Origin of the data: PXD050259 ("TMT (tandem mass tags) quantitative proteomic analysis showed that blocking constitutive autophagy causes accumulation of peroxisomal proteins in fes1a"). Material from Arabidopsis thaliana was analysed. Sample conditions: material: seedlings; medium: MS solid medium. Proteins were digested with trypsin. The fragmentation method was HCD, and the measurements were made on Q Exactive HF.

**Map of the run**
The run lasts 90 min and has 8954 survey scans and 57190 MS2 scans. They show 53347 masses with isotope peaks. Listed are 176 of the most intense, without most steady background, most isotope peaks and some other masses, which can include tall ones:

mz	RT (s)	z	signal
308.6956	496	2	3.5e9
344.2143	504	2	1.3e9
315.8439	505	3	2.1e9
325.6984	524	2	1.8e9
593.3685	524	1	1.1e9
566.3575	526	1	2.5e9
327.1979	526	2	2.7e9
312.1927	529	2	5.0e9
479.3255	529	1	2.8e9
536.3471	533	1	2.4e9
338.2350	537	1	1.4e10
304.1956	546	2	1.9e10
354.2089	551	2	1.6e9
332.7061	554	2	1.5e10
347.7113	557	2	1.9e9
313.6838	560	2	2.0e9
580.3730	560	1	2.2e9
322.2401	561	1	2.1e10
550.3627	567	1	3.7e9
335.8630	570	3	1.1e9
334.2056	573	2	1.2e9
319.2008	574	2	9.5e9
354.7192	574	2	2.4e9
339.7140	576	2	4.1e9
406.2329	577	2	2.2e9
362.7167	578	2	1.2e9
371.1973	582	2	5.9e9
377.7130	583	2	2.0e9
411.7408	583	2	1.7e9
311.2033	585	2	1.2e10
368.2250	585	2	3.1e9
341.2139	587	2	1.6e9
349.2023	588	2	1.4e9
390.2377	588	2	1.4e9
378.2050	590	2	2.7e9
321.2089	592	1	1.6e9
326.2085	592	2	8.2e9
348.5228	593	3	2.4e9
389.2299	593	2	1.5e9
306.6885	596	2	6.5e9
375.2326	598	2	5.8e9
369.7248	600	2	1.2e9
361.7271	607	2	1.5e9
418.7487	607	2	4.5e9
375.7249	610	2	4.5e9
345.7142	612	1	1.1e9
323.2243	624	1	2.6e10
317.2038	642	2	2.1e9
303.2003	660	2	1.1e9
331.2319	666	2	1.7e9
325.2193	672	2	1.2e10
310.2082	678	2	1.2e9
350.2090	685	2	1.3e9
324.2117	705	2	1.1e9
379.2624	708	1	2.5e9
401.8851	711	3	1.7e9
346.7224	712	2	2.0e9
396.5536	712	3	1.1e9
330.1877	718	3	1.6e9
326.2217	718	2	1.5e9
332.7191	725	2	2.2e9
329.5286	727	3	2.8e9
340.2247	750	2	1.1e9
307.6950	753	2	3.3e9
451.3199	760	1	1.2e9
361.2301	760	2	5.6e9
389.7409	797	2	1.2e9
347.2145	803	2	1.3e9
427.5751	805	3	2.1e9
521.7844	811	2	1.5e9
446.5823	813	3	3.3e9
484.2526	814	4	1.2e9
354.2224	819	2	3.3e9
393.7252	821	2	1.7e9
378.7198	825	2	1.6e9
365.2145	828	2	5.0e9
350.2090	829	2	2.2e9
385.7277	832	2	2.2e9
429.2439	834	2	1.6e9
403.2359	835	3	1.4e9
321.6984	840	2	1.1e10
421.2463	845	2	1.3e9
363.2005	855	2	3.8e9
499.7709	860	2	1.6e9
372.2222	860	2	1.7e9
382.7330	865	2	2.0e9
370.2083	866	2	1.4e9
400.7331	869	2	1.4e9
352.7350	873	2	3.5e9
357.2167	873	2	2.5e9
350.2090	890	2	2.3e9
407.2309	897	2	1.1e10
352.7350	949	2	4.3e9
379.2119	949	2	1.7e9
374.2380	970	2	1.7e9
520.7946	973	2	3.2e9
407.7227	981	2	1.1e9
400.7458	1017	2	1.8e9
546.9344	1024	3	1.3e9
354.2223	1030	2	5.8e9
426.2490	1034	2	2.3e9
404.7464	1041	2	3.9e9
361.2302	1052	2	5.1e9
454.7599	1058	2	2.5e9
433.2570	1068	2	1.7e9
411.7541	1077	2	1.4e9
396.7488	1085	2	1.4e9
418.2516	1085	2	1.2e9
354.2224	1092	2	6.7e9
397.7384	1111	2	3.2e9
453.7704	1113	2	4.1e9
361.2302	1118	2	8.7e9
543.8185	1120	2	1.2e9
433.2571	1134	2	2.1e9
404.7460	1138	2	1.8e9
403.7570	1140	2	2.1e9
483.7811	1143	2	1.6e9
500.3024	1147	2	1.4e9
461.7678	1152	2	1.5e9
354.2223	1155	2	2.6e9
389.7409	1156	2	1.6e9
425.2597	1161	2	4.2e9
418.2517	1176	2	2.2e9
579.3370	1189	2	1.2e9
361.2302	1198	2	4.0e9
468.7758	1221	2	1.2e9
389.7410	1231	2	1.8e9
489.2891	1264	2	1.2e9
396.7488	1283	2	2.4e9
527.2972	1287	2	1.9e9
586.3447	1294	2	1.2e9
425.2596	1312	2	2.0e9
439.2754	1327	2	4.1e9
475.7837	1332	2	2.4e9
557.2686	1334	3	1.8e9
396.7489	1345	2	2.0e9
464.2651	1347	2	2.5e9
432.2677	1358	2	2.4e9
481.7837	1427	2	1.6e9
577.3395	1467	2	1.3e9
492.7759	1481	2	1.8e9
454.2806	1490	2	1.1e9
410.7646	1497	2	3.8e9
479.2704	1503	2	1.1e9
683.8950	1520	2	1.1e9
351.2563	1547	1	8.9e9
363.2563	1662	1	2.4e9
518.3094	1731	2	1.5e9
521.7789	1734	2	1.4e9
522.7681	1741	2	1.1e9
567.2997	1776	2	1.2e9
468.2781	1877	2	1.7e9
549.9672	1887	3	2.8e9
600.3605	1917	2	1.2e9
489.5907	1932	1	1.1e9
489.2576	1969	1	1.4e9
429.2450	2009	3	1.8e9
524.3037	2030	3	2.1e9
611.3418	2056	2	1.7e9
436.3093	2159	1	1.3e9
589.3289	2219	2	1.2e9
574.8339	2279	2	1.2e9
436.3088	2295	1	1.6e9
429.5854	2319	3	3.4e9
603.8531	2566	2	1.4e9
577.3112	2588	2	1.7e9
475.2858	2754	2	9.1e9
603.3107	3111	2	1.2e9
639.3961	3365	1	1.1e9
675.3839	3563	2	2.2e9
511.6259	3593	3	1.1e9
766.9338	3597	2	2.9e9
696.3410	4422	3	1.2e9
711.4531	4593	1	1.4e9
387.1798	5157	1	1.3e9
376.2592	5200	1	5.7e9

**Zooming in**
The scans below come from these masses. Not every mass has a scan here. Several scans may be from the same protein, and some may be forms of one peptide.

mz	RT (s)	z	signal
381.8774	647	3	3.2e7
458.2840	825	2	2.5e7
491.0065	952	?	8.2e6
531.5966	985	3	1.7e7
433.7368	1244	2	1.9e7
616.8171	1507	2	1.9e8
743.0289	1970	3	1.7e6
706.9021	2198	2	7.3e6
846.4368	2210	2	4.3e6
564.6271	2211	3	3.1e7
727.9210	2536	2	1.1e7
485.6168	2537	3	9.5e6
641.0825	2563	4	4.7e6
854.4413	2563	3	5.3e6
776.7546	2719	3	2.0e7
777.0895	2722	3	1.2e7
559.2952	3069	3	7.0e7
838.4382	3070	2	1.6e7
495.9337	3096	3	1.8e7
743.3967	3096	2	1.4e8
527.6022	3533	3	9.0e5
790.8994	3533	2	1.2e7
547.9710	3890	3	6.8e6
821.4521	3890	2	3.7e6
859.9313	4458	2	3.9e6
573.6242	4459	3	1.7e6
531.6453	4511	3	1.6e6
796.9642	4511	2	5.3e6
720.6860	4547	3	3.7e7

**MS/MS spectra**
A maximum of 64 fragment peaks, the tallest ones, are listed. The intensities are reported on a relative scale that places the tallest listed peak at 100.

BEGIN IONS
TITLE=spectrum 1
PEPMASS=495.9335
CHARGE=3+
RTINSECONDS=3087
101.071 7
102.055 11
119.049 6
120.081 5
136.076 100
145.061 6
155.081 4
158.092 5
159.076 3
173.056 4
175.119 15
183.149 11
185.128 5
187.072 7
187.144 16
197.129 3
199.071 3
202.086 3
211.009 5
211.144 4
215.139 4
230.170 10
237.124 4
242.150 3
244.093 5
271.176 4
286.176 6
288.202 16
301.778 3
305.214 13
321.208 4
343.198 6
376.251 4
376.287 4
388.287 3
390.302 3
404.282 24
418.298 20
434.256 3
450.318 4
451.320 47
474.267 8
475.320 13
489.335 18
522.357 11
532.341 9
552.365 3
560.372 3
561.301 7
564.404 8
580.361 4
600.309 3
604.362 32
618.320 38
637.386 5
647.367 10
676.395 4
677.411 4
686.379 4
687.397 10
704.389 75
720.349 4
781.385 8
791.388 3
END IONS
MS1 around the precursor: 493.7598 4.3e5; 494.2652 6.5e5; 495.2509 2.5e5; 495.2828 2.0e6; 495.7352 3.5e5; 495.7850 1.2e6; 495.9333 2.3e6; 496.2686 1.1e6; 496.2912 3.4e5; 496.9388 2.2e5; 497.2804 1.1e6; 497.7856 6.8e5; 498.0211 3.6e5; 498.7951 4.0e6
Ranking:
* (tmtpro)-LADTYGSGELR (firm, 99%)
Source protein: Ferredoxin--nitrite reductase, chloroplastic (NIR1, Q39161)
Assignments: 175.119 -> y(1); 288.202 -> y(2); 474.267 -> y(4); 561.301 -> y(5); 618.320 -> y(6); 781.385 -> y(7); 418.298 -> b(1); 489.335 -> b(2); 604.362 -> b(3); 158.092 -> y(1)-17; 271.176 -> y(2)-17; 600.309 -> y(6)-18; 687.397 -> b(4)-18; 390.302 -> a(1); 145.061 -> GS internal; 159.076 -> AD-28 internal; 187.072 -> AD internal; 102.055 -> imm(E); 136.076 -> imm(Y); 305.214 -> tag ion

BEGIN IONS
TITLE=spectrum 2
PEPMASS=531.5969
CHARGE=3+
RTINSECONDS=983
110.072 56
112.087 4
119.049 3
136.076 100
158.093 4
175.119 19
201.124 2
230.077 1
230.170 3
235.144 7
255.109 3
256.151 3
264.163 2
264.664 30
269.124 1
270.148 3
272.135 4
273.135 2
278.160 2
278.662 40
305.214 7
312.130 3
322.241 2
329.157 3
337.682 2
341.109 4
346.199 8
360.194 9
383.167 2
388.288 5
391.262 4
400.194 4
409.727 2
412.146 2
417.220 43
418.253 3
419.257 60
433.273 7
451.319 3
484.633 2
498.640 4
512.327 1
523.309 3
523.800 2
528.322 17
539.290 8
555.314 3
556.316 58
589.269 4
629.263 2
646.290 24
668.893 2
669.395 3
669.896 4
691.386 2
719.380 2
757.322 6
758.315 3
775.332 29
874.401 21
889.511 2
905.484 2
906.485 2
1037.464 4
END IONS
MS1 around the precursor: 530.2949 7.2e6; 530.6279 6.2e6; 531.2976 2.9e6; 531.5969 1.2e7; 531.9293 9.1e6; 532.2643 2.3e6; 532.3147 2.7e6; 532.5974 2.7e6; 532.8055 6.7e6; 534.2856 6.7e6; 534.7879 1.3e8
Ranking:
* (tmtpro)-NHYVEGGDAGNR (firm, 99%)
Source protein: Large ribosomal subunit protein uL30y (RPL7B, P60040) (or a close relative)
Assignments: 175.119 -> y(1); 417.220 -> y(4); 589.269 -> y(6); 646.290 -> y(7); 775.332 -> y(8); 874.401 -> y(9); 1037.464 -> y(10); 419.257 -> b(1); 556.316 -> b(2); 278.662 -> b(2)^2+; 719.380 -> b(3); 360.194 -> b(3)^2+; 409.727 -> b(4)^2+; 158.093 -> y(1)-17; 272.135 -> y(2)-17; 329.157 -> y(3)-17; 400.194 -> y(4)-17; 629.263 -> y(7)-17; 757.322 -> y(8)-18; 539.290 -> b(2)-17; 270.148 -> b(2)-17^2+; 391.262 -> a(1); 528.322 -> a(2); 691.386 -> a(3); 230.077 -> GGD internal; 110.072 -> imm(H); 112.087 -> imm(R-17); 136.076 -> imm(Y); 305.214 -> tag ion

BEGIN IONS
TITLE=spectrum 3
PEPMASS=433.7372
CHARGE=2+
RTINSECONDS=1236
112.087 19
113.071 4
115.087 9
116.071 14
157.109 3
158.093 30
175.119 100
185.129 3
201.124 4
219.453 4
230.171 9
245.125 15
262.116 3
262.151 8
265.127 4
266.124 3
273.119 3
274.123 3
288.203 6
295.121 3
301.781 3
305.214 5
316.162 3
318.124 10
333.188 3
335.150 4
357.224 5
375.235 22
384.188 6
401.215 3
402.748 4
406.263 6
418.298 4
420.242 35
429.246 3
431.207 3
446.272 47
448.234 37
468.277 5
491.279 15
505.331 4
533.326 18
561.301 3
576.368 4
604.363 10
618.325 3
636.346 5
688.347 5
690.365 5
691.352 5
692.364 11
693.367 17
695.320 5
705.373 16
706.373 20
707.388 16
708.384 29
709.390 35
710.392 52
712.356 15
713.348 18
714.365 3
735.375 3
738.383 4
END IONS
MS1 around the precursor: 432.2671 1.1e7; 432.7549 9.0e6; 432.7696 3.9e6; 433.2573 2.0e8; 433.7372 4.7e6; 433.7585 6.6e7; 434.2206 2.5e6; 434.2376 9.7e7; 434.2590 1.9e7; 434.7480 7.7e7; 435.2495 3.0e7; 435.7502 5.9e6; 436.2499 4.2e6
Ranking: no peptide assigned

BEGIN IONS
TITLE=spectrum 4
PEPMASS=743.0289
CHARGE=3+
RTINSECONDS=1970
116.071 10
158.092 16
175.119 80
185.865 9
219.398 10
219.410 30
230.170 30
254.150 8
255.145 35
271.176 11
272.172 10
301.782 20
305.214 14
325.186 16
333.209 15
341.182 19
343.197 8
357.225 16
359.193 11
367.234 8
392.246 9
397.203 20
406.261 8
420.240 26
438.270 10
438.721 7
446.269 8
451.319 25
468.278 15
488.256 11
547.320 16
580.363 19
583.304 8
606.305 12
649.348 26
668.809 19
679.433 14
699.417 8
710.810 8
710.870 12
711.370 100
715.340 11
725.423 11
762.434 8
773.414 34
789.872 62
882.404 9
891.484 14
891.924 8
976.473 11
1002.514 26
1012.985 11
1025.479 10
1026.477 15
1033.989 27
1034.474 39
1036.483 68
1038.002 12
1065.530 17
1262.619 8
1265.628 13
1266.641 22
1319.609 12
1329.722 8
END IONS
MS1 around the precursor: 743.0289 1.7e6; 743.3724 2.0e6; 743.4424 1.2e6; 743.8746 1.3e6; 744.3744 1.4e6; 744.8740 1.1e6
Ranking:
* (tmtpro)-TQDLEC(cam)C(cam)SRPETVATR (firm, 99%)
Source protein: Cytochrome P450 71B7 (CYP71B7, Q96514)
Assignments: 175.119 -> y(1); 446.269 -> y(4); 547.320 -> y(5); 773.414 -> y(7); 668.809 -> y(11)^2+; 789.872 -> y(13)^2+; 406.261 -> b(1); 649.348 -> b(3); 762.434 -> b(4); 891.484 -> b(5); 158.092 -> y(1)-17; 1034.474 -> b(6)-17; 882.404 -> b(12)-18^2+; 305.214 -> tag ion

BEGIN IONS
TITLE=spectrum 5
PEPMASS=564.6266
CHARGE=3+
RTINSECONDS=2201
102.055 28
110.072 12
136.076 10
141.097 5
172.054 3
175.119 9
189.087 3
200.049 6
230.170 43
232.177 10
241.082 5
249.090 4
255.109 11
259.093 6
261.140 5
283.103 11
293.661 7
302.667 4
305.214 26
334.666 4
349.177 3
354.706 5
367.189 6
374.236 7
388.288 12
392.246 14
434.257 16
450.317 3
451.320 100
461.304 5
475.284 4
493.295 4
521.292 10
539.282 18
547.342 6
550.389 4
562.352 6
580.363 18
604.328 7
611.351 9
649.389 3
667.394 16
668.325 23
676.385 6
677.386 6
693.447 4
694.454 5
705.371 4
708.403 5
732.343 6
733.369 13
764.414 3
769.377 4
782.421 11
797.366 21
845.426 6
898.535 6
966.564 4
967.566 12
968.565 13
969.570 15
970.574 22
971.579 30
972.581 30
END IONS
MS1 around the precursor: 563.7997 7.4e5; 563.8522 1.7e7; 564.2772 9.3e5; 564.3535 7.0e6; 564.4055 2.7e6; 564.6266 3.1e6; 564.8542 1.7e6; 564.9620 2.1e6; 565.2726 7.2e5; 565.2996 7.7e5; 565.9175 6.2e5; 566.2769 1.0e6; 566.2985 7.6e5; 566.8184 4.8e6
Ranking:
* (tmtpro)-SM(ox)EELDSEK(tmtpro) (firm, 99%)
Source protein: Ferredoxin--nitrite reductase, chloroplastic (NIR1, Q39161)
Assignments: 451.320 -> y(1); 580.363 -> y(2); 667.394 -> y(3); 782.421 -> y(4); 392.246 -> b(1); 539.282 -> b(2); 668.325 -> b(3); 797.366 -> b(4); 562.352 -> y(2)-18; 649.389 -> y(3)-18; 764.414 -> y(4)-18; 475.284 -> b(2)-64; 604.328 -> b(3)-64; 733.369 -> b(4)-64; 769.377 -> a(4); 102.055 -> imm(E); 305.214 -> tag ion

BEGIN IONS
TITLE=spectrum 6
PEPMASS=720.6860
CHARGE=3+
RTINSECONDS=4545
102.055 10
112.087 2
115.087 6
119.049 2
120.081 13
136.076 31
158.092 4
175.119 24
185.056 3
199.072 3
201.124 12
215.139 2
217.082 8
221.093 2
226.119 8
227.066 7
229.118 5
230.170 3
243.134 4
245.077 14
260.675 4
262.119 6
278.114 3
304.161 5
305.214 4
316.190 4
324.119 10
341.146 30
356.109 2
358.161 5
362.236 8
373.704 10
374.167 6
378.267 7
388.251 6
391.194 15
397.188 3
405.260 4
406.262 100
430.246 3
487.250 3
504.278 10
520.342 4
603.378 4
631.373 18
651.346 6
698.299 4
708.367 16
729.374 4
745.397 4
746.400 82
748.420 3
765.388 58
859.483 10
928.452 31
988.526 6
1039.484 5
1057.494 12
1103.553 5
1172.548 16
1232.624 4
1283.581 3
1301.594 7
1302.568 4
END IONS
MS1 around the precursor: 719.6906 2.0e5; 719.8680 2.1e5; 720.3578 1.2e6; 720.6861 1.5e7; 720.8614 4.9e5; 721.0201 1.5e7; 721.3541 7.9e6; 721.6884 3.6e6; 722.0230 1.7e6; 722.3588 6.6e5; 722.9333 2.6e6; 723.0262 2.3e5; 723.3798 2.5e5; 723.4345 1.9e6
Ranking:
* (tmtpro)-TPQDLEDEYGGFLSER (firm, 99%)
Source protein: Beta-glucosidase 23 (BGLU23, Q9SR37)
Assignments: 175.119 -> y(1); 304.161 -> y(2); 391.194 -> y(3); 504.278 -> y(4); 651.346 -> y(5); 708.367 -> y(6); 765.388 -> y(7); 928.452 -> y(8); 1057.494 -> y(9); 406.262 -> b(1); 631.373 -> b(3); 746.400 -> b(4); 859.483 -> b(5); 988.526 -> b(6); 1103.553 -> b(7); 158.092 -> y(1)-17; 374.167 -> y(3)-17; 487.250 -> y(4)-17; 1039.484 -> y(9)-18; 729.374 -> b(4)-17; 378.267 -> a(1); 603.378 -> a(3); 199.072 -> SE-18 internal; 201.124 -> LS internal; 215.139 -> LE-28 internal; 217.082 -> SE internal; 221.093 -> YG internal; 226.119 -> PQ internal; 227.066 -> ED-18 internal; 229.118 -> DL internal; 243.134 -> LE internal; 245.077 -> ED internal; 262.119 -> GGF internal; 278.114 -> YGG internal; 341.146 -> PQD internal; 358.161 -> DLE internal; 698.299 -> PQDLED internal; 102.055 -> imm(E); 112.087 -> imm(R-17); 120.081 -> imm(F); 136.076 -> imm(Y); 305.214 -> tag ion

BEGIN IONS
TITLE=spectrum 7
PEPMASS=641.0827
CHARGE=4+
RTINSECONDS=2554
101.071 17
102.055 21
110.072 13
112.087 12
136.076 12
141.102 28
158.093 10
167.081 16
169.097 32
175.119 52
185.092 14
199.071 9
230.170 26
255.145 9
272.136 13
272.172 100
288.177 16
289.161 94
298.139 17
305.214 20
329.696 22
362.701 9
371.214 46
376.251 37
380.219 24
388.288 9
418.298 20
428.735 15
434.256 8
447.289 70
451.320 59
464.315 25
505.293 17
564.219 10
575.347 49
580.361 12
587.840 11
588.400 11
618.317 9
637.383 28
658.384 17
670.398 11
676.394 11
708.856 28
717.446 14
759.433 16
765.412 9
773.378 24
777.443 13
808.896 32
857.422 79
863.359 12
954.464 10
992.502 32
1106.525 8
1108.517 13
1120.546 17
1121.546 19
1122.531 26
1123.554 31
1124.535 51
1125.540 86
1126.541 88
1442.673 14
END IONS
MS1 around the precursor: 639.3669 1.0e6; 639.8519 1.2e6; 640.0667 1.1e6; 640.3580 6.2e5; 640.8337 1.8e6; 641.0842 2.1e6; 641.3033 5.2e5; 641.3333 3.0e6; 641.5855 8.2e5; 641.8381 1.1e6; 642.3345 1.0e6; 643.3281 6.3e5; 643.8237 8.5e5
Ranking:
* (tmtpro)-AAQTTAPAESTASVDADRLEPR (firm, 99%)
Source protein: Ferredoxin--nitrite reductase, chloroplastic (NIR1, Q39161)
Assignments: 175.119 -> y(1); 272.172 -> y(2); 670.398 -> y(5); 428.735 -> y(7)^2+; 708.856 -> y(13)^2+; 773.378 -> y(14)^2+; 808.896 -> y(15)^2+; 857.422 -> y(16)^2+; 376.251 -> b(1); 447.289 -> b(2); 575.347 -> b(3); 676.394 -> b(4); 777.443 -> b(5); 158.093 -> y(1)-17; 255.145 -> y(2)-17; 954.464 -> y(8)-17; 658.384 -> b(4)-18; 759.433 -> b(5)-18; 298.139 -> PAE internal; 101.071 -> imm(Q); 102.055 -> imm(E); 112.087 -> imm(R-17); 305.214 -> tag ion

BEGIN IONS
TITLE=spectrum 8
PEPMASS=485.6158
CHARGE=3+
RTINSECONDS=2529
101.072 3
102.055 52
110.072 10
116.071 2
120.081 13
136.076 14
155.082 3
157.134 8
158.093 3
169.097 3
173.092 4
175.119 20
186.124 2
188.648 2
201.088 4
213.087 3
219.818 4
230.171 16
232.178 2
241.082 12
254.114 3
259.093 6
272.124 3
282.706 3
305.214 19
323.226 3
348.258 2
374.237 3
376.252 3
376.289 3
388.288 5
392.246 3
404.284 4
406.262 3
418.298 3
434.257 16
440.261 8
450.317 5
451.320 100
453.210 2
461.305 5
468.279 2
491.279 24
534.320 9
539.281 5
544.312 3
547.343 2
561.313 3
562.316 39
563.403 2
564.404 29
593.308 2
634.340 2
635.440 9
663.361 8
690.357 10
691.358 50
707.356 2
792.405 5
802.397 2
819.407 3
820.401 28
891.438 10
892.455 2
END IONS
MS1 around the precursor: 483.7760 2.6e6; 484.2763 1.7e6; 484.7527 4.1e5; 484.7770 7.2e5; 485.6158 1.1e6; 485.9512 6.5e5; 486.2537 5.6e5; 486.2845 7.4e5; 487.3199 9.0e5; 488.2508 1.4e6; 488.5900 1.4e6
Ranking:
* (tmtpro)-EGAEEALK(tmtpro) (firm, 99%)
Source protein: Cytochrome P450 71B7 (CYP71B7, Q96514)
Assignments: 451.320 -> y(1); 564.404 -> y(2); 282.706 -> y(2)^2+; 635.440 -> y(3); 434.257 -> b(1); 491.279 -> b(2); 562.316 -> b(3); 691.358 -> b(4); 820.401 -> b(5); 891.438 -> b(6); 374.237 -> y(4)-17^2+; 802.397 -> b(5)-18; 406.262 -> a(1); 534.320 -> a(3); 663.361 -> a(4); 792.405 -> a(5); 173.092 -> AE-28 internal; 201.088 -> AE internal; 241.082 -> EE-18 internal; 259.093 -> EE internal; 102.055 -> imm(E); 305.214 -> tag ion

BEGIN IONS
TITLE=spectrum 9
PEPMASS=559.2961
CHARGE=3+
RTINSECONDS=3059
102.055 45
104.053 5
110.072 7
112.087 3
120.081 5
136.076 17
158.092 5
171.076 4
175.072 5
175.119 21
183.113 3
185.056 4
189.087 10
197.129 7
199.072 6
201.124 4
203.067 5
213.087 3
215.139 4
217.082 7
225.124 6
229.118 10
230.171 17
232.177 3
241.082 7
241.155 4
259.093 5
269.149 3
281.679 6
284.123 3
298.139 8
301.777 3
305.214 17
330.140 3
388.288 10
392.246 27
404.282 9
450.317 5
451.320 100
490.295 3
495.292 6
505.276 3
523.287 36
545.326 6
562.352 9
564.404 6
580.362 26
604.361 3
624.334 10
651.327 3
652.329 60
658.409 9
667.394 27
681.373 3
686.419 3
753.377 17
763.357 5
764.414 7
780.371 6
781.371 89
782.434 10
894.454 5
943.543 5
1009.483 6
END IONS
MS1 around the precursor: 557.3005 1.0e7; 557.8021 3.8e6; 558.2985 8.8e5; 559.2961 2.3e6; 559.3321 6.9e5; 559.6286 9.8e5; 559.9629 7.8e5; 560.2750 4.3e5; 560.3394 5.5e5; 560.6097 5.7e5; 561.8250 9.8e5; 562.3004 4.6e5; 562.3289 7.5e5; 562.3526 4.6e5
Against scan 5, this peptide measures about 15.99 Da lighter. The peaks in common include scan 5's b(1), y(1), y(2) and y(3). Shifted by that mass: scan 5's b(2) to 523.287, b(3) to 652.329, b(4) to 781.371.
Ranking:
* (tmtpro)-SMEELDSEK(tmtpro) (firm, 99%)
Source protein: Ferredoxin--nitrite reductase, chloroplastic (NIR1, Q39161)
Assignments: 451.320 -> y(1); 580.362 -> y(2); 667.394 -> y(3); 392.246 -> b(1); 523.287 -> b(2); 652.329 -> b(3); 781.371 -> b(4); 894.454 -> b(5); 1009.483 -> b(6); 562.352 -> y(2)-18; 281.679 -> y(2)-18^2+; 764.414 -> y(4)-18; 505.276 -> b(2)-18; 763.357 -> b(4)-18; 495.292 -> a(2); 624.334 -> a(3); 753.377 -> a(4); 175.072 -> DS-28 internal; 185.056 -> DS-18 internal; 189.087 -> SE-28 internal; 199.072 -> SE-18 internal; 201.124 -> LD-28 internal; 203.067 -> DS internal; 217.082 -> SE internal; 229.118 -> LD internal; 241.082 -> EE-18 internal; 259.093 -> EE internal; 102.055 -> imm(E); 104.053 -> imm(M); 305.214 -> tag ion

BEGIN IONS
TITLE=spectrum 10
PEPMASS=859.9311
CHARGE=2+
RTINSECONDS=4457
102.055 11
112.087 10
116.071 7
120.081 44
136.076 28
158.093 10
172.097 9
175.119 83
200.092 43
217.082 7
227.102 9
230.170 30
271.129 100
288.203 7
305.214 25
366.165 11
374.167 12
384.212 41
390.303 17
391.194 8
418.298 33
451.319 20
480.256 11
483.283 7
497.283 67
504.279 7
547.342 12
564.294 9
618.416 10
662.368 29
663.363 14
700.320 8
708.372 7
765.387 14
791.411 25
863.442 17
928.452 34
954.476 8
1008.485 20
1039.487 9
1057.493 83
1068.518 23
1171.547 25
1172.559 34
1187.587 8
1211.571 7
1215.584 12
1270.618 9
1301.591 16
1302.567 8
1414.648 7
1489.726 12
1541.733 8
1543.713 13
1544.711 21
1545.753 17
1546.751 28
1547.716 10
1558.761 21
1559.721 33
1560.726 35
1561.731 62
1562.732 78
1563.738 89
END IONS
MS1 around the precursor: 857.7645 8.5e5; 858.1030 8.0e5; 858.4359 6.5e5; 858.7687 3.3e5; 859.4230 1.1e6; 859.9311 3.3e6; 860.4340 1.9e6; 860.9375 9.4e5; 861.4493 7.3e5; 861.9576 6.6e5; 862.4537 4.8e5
Against scan 6, the neutral mass is about 441.19 Da lighter. Shared peaks include scan 6's y(1), y(3), y(4), y(6), y(7), y(8) and y(9). Shifted by that mass: that scan's b(5) to 418.298 (b(1) here), b(6) to 547.342 (b(2) here), b(7) to 662.368 (b(3) here).
Ranking:
* (tmtpro)-LEDEYGGFLSER (firm, 99%)
Source protein: Beta-glucosidase 23 (BGLU23, Q9SR37) (or a close relative)
Assignments: 175.119 -> y(1); 391.194 -> y(3); 504.279 -> y(4); 708.372 -> y(6); 765.387 -> y(7); 928.452 -> y(8); 1057.493 -> y(9); 418.298 -> b(1); 547.342 -> b(2); 662.368 -> b(3); 791.411 -> b(4); 954.476 -> b(5); 1068.518 -> b(7); 1215.584 -> b(8); 158.093 -> y(1)-17; 374.167 -> y(3)-17; 1039.487 -> y(9)-18; 390.303 -> a(1); 1187.587 -> a(8); 102.055 -> imm(E); 112.087 -> imm(R-17); 120.081 -> imm(F); 136.076 -> imm(Y); 305.214 -> tag ion

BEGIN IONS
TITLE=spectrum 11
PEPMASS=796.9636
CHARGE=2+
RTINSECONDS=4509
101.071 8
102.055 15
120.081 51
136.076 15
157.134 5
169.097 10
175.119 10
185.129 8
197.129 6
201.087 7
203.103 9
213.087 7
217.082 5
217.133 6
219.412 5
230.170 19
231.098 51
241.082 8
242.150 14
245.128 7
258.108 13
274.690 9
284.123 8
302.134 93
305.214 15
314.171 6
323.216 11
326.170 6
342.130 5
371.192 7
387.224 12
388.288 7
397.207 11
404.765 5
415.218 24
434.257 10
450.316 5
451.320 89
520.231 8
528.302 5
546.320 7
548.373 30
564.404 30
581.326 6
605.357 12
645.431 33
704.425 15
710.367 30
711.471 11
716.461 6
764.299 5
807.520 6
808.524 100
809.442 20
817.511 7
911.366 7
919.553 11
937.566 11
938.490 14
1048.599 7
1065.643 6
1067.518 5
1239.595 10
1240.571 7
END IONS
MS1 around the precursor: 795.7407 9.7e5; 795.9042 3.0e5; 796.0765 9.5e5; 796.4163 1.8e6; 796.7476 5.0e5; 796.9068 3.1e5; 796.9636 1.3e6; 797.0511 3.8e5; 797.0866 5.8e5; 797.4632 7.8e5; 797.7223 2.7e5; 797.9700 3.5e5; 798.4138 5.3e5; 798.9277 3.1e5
Ranking:
* TEALLQEPFLK(tmtpro) (firm, 99%)
Source protein: Ferredoxin--nitrite reductase, chloroplastic (NIR1, Q39161)
Assignments: 451.320 -> y(1); 564.404 -> y(2); 711.471 -> y(3); 808.524 -> y(4); 937.566 -> y(5); 231.098 -> b(2); 302.134 -> b(3); 415.218 -> b(4); 528.302 -> b(5); 919.553 -> y(5)-18; 1048.599 -> y(6)-17; 213.087 -> b(2)-18; 284.123 -> b(3)-18; 397.207 -> b(4)-18; 203.103 -> a(2); 387.224 -> a(4); 157.134 -> AL-28 internal; 185.129 -> AL internal; 201.087 -> EA internal; 217.133 -> PF-28 internal; 242.150 -> LQ internal; 245.128 -> PF internal; 258.108 -> QE internal; 314.171 -> EAL internal; 371.192 -> LQE internal; 101.071 -> imm(Q); 102.055 -> imm(E); 120.081 -> imm(F); 305.214 -> tag ion

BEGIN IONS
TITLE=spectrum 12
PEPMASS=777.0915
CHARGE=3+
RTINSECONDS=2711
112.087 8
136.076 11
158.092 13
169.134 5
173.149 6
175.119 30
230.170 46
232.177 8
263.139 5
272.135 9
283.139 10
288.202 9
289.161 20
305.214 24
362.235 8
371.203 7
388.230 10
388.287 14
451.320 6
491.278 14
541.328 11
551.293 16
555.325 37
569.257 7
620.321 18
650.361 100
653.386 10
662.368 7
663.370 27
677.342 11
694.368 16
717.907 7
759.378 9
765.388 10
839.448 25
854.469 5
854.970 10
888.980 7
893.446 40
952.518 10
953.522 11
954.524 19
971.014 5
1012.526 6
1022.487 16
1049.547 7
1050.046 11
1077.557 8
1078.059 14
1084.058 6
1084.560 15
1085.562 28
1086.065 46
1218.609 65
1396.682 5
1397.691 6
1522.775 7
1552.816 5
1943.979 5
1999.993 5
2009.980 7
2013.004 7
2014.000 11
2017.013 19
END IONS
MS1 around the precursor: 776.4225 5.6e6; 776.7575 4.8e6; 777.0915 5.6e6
Ranking:
* (tmtpro)-GEEGK(tmtpro)PVEGADVYVGGR picked at isotope +2 (firm, 99%)
Source protein: Ferredoxin--nitrite reductase, chloroplastic (NIR1, Q39161)
Assignments: 175.119 -> y(1); 289.161 -> y(3); 388.230 -> y(4); 551.293 -> y(5); 650.361 -> y(6); 765.388 -> y(7); 893.446 -> y(9); 1022.487 -> y(10); 1218.609 -> y(12); 854.469 -> y(14)^2+; 362.235 -> b(1); 491.278 -> b(2); 620.321 -> b(3); 677.342 -> b(4); 555.325 -> b(5)^2+; 653.386 -> b(7)^2+; 717.907 -> b(8)^2+; 839.448 -> b(11)^2+; 888.980 -> b(12)^2+; 158.092 -> y(1)-17; 272.135 -> y(3)-17; 371.203 -> y(4)-17; 263.139 -> VY internal; 569.257 -> PVEGAD internal; 112.087 -> imm(R-17); 136.076 -> imm(Y); 305.214 -> tag ion; 854.970 -> y(14)^2+ isotope

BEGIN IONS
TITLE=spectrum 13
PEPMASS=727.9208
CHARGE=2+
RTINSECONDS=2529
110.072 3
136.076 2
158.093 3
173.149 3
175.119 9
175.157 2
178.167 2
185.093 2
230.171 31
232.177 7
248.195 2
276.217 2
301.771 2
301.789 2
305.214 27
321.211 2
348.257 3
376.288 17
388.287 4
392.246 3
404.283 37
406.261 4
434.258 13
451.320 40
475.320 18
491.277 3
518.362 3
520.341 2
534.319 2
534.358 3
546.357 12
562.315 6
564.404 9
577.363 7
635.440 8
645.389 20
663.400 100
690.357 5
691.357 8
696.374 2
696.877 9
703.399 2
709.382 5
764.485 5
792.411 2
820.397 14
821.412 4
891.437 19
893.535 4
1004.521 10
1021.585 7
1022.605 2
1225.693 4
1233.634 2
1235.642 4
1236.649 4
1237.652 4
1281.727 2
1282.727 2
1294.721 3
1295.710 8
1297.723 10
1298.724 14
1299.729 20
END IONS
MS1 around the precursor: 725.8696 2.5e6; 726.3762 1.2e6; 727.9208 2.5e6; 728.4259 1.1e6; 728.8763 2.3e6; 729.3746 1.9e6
Same neutral mass as scan 8, at another charge and at about the same time. Shared peaks include scan 8's b(2), b(3), b(4), b(5), b(6), y(1), y(2) and y(3).
Ranking:
* (tmtpro)-EGAEEALK(tmtpro) (firm, 99%)
Source protein: Cytochrome P450 71B7 (CYP71B7, Q96514)
Assignments: 451.320 -> y(1); 564.404 -> y(2); 635.440 -> y(3); 764.485 -> y(4); 1021.585 -> y(7); 434.258 -> b(1); 491.277 -> b(2); 562.315 -> b(3); 691.357 -> b(4); 820.397 -> b(5); 891.437 -> b(6); 1004.521 -> b(7); 406.261 -> a(1); 534.319 -> a(3); 305.214 -> tag ion

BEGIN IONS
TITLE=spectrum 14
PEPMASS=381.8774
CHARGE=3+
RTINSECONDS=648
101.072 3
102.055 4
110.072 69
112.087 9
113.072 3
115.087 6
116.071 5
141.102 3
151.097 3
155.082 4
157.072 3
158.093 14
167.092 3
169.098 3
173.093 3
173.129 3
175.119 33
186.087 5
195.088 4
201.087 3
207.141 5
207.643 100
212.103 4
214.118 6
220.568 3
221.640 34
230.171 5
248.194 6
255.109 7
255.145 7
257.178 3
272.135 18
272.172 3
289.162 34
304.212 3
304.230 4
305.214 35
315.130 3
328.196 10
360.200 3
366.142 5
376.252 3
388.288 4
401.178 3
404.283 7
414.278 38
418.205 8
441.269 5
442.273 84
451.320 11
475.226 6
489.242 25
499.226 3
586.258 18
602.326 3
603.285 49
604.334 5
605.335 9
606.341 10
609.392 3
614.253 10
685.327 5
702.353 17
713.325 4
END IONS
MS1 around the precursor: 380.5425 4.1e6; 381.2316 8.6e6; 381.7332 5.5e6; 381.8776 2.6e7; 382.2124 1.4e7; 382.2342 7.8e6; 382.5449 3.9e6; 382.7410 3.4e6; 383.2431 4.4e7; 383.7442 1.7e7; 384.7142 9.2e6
Ranking:
* (tmtpro)-HVNAENR (firm, 99%)
Source protein: At4g01000 (At4g01000, Q9SV28)
Assignments: 175.119 -> y(1); 289.162 -> y(2); 418.205 -> y(3); 489.242 -> y(4); 603.285 -> y(5); 702.353 -> y(6); 442.273 -> b(1); 221.640 -> b(1)^2+; 328.196 -> b(3)^2+; 158.093 -> y(1)-17; 272.135 -> y(2)-17; 401.178 -> y(3)-17; 586.258 -> y(5)-17; 685.327 -> y(6)-17; 414.278 -> a(1); 173.093 -> AE-28 internal; 186.087 -> NA internal; 201.087 -> AE internal; 214.118 -> VN internal; 315.130 -> NAE internal; 102.055 -> imm(E); 110.072 -> imm(H); 112.087 -> imm(R-17); 305.214 -> tag ion

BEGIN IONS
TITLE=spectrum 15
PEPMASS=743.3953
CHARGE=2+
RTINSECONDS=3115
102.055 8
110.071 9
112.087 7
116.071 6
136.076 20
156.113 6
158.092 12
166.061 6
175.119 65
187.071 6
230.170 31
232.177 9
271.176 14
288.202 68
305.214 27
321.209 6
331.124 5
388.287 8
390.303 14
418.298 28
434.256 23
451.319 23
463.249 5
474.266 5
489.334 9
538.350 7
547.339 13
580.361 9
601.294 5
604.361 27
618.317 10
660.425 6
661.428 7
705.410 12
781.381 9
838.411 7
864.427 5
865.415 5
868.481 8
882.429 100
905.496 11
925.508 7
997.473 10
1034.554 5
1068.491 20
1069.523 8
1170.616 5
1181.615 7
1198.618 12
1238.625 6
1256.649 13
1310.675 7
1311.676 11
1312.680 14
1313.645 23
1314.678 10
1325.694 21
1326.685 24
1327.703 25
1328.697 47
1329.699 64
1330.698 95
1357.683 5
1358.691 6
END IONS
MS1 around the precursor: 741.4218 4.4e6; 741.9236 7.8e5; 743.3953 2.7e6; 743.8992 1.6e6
The same neutral mass as scan 1, in a different charge state and at about the same time. Shared peaks include scan 1's b(1), b(2), b(3), y(1), y(2), y(4), y(6) and y(7).
Ranking:
* (tmtpro)-LADTYGSGELR (firm, 99%)
Source protein: Ferredoxin--nitrite reductase, chloroplastic (NIR1, Q39161)
Assignments: 175.119 -> y(1); 288.202 -> y(2); 474.266 -> y(4); 618.317 -> y(6); 781.381 -> y(7); 882.429 -> y(8); 1068.491 -> y(10); 418.298 -> b(1); 489.334 -> b(2); 604.361 -> b(3); 705.410 -> b(4); 1311.676 -> b(10); 158.092 -> y(1)-17; 271.176 -> y(2)-17; 601.294 -> y(6)-17; 864.427 -> y(8)-18; 390.303 -> a(1); 187.071 -> AD internal; 331.124 -> GSGE internal; 102.055 -> imm(E); 112.087 -> imm(R-17); 136.076 -> imm(Y); 305.214 -> tag ion; 1312.680 -> b(10) isotope

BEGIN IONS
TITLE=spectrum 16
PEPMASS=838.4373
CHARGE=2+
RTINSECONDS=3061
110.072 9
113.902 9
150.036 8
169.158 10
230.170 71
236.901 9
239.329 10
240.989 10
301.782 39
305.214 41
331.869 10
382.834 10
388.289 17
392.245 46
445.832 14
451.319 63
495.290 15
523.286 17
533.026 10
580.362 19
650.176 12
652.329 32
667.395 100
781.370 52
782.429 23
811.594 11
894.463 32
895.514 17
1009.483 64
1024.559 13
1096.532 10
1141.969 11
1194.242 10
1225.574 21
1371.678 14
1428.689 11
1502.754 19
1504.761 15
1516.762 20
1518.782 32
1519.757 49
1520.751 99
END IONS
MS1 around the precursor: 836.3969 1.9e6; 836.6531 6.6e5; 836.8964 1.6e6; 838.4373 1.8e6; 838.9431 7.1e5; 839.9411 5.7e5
Same neutral mass as scan 9, in a different charge state and at about the same time. Shared peaks include scan 9's b(2), b(3), b(4), b(5), b(6), y(1), y(2) and y(3).
Ranking:
* (tmtpro)-SMEELDSEK(tmtpro) (firm, 99%)
Source protein: Ferredoxin--nitrite reductase, chloroplastic (NIR1, Q39161)
Assignments: 451.319 -> y(1); 580.362 -> y(2); 667.395 -> y(3); 782.429 -> y(4); 895.514 -> y(5); 1024.559 -> y(6); 392.245 -> b(1); 523.286 -> b(2); 652.329 -> b(3); 781.370 -> b(4); 894.463 -> b(5); 1009.483 -> b(6); 1096.532 -> b(7); 1225.574 -> b(8); 495.290 -> a(2); 305.214 -> tag ion

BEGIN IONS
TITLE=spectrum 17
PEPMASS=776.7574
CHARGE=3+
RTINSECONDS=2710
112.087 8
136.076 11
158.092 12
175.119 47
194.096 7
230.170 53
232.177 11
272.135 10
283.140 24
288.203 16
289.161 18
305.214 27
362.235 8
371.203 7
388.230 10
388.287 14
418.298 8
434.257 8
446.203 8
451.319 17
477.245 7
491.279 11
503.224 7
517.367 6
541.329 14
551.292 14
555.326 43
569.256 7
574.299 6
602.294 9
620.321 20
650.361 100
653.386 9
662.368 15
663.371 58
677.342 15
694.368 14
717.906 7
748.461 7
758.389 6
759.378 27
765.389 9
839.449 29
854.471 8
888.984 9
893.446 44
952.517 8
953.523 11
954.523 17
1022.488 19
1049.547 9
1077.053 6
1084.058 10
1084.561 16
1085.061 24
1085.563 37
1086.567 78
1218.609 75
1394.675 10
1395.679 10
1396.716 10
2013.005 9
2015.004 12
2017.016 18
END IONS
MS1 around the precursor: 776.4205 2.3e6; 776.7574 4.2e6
Ranking:
* (tmtpro)-GEEGK(tmtpro)PVEGADVYVGGR picked at isotope +1 (firm, 99%)
Source protein: Ferredoxin--nitrite reductase, chloroplastic (NIR1, Q39161)
Assignments: 175.119 -> y(1); 289.161 -> y(3); 388.230 -> y(4); 551.292 -> y(5); 650.361 -> y(6); 765.389 -> y(7); 893.446 -> y(9); 1022.488 -> y(10); 1218.609 -> y(12); 854.471 -> y(14)^2+; 362.235 -> b(1); 491.279 -> b(2); 620.321 -> b(3); 677.342 -> b(4); 555.326 -> b(5)^2+; 653.386 -> b(7)^2+; 717.906 -> b(8)^2+; 839.449 -> b(11)^2+; 888.984 -> b(12)^2+; 158.092 -> y(1)-17; 272.135 -> y(3)-17; 371.203 -> y(4)-17; 569.256 -> PVEGAD internal; 112.087 -> imm(R-17); 136.076 -> imm(Y); 305.214 -> tag ion

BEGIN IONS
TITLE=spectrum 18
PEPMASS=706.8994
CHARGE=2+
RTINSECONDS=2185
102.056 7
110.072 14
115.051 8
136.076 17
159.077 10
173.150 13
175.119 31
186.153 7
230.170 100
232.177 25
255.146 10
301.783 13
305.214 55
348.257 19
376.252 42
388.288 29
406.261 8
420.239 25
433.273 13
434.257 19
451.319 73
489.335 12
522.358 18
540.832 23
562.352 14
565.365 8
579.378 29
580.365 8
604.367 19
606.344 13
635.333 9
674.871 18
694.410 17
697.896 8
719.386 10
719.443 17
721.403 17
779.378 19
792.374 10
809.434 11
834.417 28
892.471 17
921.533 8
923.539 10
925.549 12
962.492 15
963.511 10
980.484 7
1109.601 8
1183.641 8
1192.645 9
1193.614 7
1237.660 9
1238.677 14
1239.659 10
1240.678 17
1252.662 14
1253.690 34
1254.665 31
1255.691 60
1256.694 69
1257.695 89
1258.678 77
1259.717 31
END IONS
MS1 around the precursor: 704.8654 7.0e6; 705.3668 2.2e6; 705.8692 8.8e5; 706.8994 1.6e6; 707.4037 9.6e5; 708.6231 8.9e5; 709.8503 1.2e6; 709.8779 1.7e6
Ranking:
* (tmtpro)-AIDDDQK(tmtpro) (fair, 80%)
* (tmtpro)-ALDDDQK(tmtpro) (speculative, 20%)
Mass alone cannot separate the I and L versions.
Source protein: ATP sulfurylase 4, chloroplastic (APS4, Q9S7D8) (or a close relative)
Assignments for the leading candidate: 451.319 -> y(1); 579.378 -> y(2); 694.410 -> y(3); 809.434 -> y(4); 376.252 -> b(1); 489.335 -> b(2); 604.367 -> b(3); 719.386 -> b(4); 834.417 -> b(5); 562.352 -> y(2)-17; 348.257 -> a(1); 697.896 -> parent-18^2+; 305.214 -> tag ion

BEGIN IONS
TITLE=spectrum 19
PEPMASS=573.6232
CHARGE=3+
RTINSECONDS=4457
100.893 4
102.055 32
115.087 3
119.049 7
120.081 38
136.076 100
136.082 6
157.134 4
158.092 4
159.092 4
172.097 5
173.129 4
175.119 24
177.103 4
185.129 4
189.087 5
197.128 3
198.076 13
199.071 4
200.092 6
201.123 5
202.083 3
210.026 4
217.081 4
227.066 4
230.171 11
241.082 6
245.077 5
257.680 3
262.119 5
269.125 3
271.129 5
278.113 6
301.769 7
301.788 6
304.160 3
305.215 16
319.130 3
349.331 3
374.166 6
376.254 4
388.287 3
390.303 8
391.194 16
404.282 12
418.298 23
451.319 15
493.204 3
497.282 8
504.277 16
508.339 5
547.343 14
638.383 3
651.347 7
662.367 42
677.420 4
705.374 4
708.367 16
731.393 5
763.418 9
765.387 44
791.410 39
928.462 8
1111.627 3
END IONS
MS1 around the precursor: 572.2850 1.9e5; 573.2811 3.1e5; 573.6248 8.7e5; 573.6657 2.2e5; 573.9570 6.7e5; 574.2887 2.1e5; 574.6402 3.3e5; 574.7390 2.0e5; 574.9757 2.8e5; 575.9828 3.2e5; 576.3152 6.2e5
The same neutral mass as scan 10, in a different charge state and at about the same time. Recurring here: scan 10's b(2), b(3), b(4), y(1), y(3), y(4), y(6) and y(7).
Ranking:
* (tmtpro)-LEDEYGGFLSER (firm, 99%)
Source protein: Beta-glucosidase 23 (BGLU23, Q9SR37) (or a close relative)
Assignments: 175.119 -> y(1); 304.160 -> y(2); 391.194 -> y(3); 504.277 -> y(4); 651.347 -> y(5); 708.367 -> y(6); 765.387 -> y(7); 418.298 -> b(1); 547.343 -> b(2); 662.367 -> b(3); 791.410 -> b(4); 158.092 -> y(1)-17; 374.166 -> y(3)-17; 390.303 -> a(1); 763.418 -> a(4); 173.129 -> LS-28 internal; 189.087 -> SE-28 internal; 199.071 -> SE-18 internal; 201.123 -> LS internal; 217.081 -> SE internal; 227.066 -> ED-18 internal; 245.077 -> ED internal; 262.119 -> GGF internal; 278.113 -> YGG internal; 102.055 -> imm(E); 120.081 -> imm(F); 136.076 -> imm(Y); 305.215 -> tag ion

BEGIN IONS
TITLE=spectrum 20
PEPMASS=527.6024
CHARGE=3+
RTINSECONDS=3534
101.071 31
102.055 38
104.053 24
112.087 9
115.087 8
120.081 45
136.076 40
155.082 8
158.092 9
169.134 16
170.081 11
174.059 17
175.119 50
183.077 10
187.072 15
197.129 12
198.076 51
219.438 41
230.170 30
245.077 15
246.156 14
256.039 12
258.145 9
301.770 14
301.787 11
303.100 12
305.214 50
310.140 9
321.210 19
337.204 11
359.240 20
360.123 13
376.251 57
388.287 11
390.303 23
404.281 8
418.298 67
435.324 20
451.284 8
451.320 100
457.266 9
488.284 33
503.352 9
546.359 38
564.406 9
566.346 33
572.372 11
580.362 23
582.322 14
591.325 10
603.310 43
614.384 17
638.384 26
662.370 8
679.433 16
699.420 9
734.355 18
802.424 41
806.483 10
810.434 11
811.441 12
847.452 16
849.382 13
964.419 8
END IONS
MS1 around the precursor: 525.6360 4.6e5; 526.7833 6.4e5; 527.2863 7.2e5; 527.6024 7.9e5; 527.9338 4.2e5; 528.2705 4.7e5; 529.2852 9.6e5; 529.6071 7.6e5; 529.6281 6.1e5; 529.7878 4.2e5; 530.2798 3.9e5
Ranking:
* (tmtpro)-LQADDMDELAR (firm, 99%)
Source protein: Ferredoxin--nitrite reductase, chloroplastic (NIR1, Q39161)
Assignments: 175.119 -> y(1); 246.156 -> y(2); 359.240 -> y(3); 488.284 -> y(4); 603.310 -> y(5); 734.355 -> y(6); 849.382 -> y(7); 964.419 -> y(8); 418.298 -> b(1); 546.359 -> b(2); 847.452 -> b(5); 158.092 -> y(1)-17; 390.303 -> a(1); 101.071 -> imm(Q); 102.055 -> imm(E); 104.053 -> imm(M); 112.087 -> imm(R-17); 305.214 -> tag ion

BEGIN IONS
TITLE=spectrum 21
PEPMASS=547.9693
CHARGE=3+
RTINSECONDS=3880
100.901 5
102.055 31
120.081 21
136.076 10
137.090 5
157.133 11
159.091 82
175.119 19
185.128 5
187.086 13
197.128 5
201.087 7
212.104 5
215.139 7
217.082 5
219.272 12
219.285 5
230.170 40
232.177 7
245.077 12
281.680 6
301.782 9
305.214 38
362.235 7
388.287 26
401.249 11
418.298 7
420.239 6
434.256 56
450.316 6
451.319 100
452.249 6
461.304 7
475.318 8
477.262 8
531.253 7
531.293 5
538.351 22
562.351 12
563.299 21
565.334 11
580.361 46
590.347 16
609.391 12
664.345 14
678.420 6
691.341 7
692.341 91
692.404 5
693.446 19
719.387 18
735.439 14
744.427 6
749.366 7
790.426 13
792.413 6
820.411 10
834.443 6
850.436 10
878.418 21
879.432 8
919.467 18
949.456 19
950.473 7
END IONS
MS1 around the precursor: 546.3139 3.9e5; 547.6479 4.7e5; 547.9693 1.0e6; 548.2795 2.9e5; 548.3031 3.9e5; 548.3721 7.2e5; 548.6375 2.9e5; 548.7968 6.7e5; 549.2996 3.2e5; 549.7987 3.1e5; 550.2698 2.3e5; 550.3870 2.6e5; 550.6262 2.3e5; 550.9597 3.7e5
Ranking:
* (tmtpro)-EEEWALEK(tmtpro) (firm, 99%)
Source protein: Large ribosomal subunit protein uL30y (RPL7B, P60040)
Assignments: 451.319 -> y(1); 580.361 -> y(2); 693.446 -> y(3); 434.256 -> b(1); 563.299 -> b(2); 692.341 -> b(3); 878.418 -> b(4); 949.456 -> b(5); 562.351 -> y(2)-18; 281.680 -> y(2)-18^2+; 664.345 -> a(3); 157.133 -> AL-28 internal; 185.128 -> AL internal; 102.055 -> imm(E); 159.091 -> imm(W); 305.214 -> tag ion
Likely co-fragmented peptide: (tmtpro)-DGLEAELASK(tmtpro) (3+), giving 477.262 -> b(2); 538.351 -> y(2); 590.347 -> b(3); 609.391 -> y(3); 719.387 -> b(4); 790.426 -> b(5); 919.467 -> b(6)

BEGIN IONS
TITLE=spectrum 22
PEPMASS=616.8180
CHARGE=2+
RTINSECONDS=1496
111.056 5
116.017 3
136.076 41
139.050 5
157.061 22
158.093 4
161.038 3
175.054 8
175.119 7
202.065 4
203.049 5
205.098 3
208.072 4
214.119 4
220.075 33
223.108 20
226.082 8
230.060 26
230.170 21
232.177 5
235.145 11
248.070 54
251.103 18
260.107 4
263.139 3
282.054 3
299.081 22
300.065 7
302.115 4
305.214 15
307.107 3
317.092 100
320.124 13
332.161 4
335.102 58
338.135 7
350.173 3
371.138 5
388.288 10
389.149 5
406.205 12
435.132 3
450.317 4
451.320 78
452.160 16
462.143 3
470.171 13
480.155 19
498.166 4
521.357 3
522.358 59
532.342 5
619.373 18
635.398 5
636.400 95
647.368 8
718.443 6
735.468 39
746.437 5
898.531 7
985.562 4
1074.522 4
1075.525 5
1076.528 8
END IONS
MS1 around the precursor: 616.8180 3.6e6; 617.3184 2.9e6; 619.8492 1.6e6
Ranking:
* C(cam)SSYVNAK(tmtpro) (firm, 99%)
Source protein: Beta-glucosidase 23 (BGLU23, Q9SR37)
Assignments: 451.320 -> y(1); 522.358 -> y(2); 636.400 -> y(3); 735.468 -> y(4); 898.531 -> y(5); 985.562 -> y(6); 248.070 -> b(2); 335.102 -> b(3); 498.166 -> b(4); 619.373 -> y(3)-17; 718.443 -> y(4)-17; 230.060 -> b(2)-18; 317.092 -> b(3)-18; 480.155 -> b(4)-18; 220.075 -> a(2); 307.107 -> a(3); 470.171 -> a(4); 214.119 -> VN internal; 223.108 -> SY-28 internal; 235.145 -> YV-28 internal; 251.103 -> SY internal; 263.139 -> YV internal; 320.124 -> SSY-18 internal; 332.161 -> SYV-18 internal; 338.135 -> SSY internal; 350.173 -> SYV internal; 136.076 -> imm(Y); 305.214 -> tag ion

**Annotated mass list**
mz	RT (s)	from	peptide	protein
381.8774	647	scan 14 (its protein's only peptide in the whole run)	(tmtpro)-HVNAENR	At4g01000 (Q9SV28) (rests on one peptide)
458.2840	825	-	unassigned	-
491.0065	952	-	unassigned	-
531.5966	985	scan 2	(tmtpro)-NHYVEGGDAGNR	RPL7B (or a close relative)
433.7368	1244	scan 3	unassigned	-
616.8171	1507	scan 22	C(cam)SSYVNAK(tmtpro)	BGLU23
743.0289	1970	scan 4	(tmtpro)-TQDLEC(cam)C(cam)SRPETVATR	CYP71B7
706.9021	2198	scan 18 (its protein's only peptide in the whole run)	(tmtpro)-AIDDDQK(tmtpro) (I or L uncertain)	APS4 (or a close relative) (rests on one peptide)
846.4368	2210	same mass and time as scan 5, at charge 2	(tmtpro)-SM(ox)EELDSEK(tmtpro)	NIR1
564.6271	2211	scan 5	(tmtpro)-SM(ox)EELDSEK(tmtpro)	NIR1
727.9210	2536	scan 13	(tmtpro)-EGAEEALK(tmtpro)	CYP71B7
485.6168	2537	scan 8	(tmtpro)-EGAEEALK(tmtpro)	CYP71B7
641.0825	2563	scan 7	(tmtpro)-AAQTTAPAESTASVDADRLEPR	NIR1
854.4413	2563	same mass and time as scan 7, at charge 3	(tmtpro)-AAQTTAPAESTASVDADRLEPR	NIR1
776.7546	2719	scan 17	(tmtpro)-GEEGK(tmtpro)PVEGADVYVGGR picked at isotope +1	NIR1
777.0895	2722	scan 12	(tmtpro)-GEEGK(tmtpro)PVEGADVYVGGR picked at isotope +2	NIR1
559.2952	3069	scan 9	(tmtpro)-SMEELDSEK(tmtpro)	NIR1
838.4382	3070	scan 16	(tmtpro)-SMEELDSEK(tmtpro)	NIR1
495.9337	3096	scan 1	(tmtpro)-LADTYGSGELR	NIR1
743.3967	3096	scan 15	(tmtpro)-LADTYGSGELR	NIR1
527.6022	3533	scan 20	(tmtpro)-LQADDMDELAR	NIR1
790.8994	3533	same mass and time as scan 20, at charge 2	(tmtpro)-LQADDMDELAR	NIR1
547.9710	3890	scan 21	(tmtpro)-EEEWALEK(tmtpro)	RPL7B
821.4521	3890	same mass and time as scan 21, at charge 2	(tmtpro)-EEEWALEK(tmtpro)	RPL7B
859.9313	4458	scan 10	(tmtpro)-LEDEYGGFLSER	BGLU23 (or a close relative)
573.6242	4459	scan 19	(tmtpro)-LEDEYGGFLSER	BGLU23 (or a close relative)
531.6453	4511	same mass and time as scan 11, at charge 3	TEALLQEPFLK(tmtpro)	NIR1
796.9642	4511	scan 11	TEALLQEPFLK(tmtpro)	NIR1
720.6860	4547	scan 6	(tmtpro)-TPQDLEDEYGGFLSER	BGLU23

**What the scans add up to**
- Scans 1, 5, 7, 9, 11, 12, 15, 16, 17 and 20: 6 peptides of Ferredoxin--nitrite reductase, chloroplastic (NIR1, Q39161). These scans cover residues 28-49, 95-103, 399-420, 437-447 and 526-542 of its 586 residues.
- Scans 2 and 21: 2 peptides of Large ribosomal subunit protein uL30y (RPL7B, P60040). These scans cover residues 19-26 and 219-230 of its 242 residues. 1 of the peptides could also come from a close relative.
- Scans 4, 8 and 13: 2 peptides of Cytochrome P450 71B7 (CYP71B7, Q96514). These scans cover residues 83-106 of its 504 residues.
- Scans 6, 10, 19 and 22: 3 peptides of Beta-glucosidase 23 (BGLU23, Q9SR37). These scans cover residues 160-175 and 222-229 of its 524 residues. 1 of the peptides could also come from a close relative.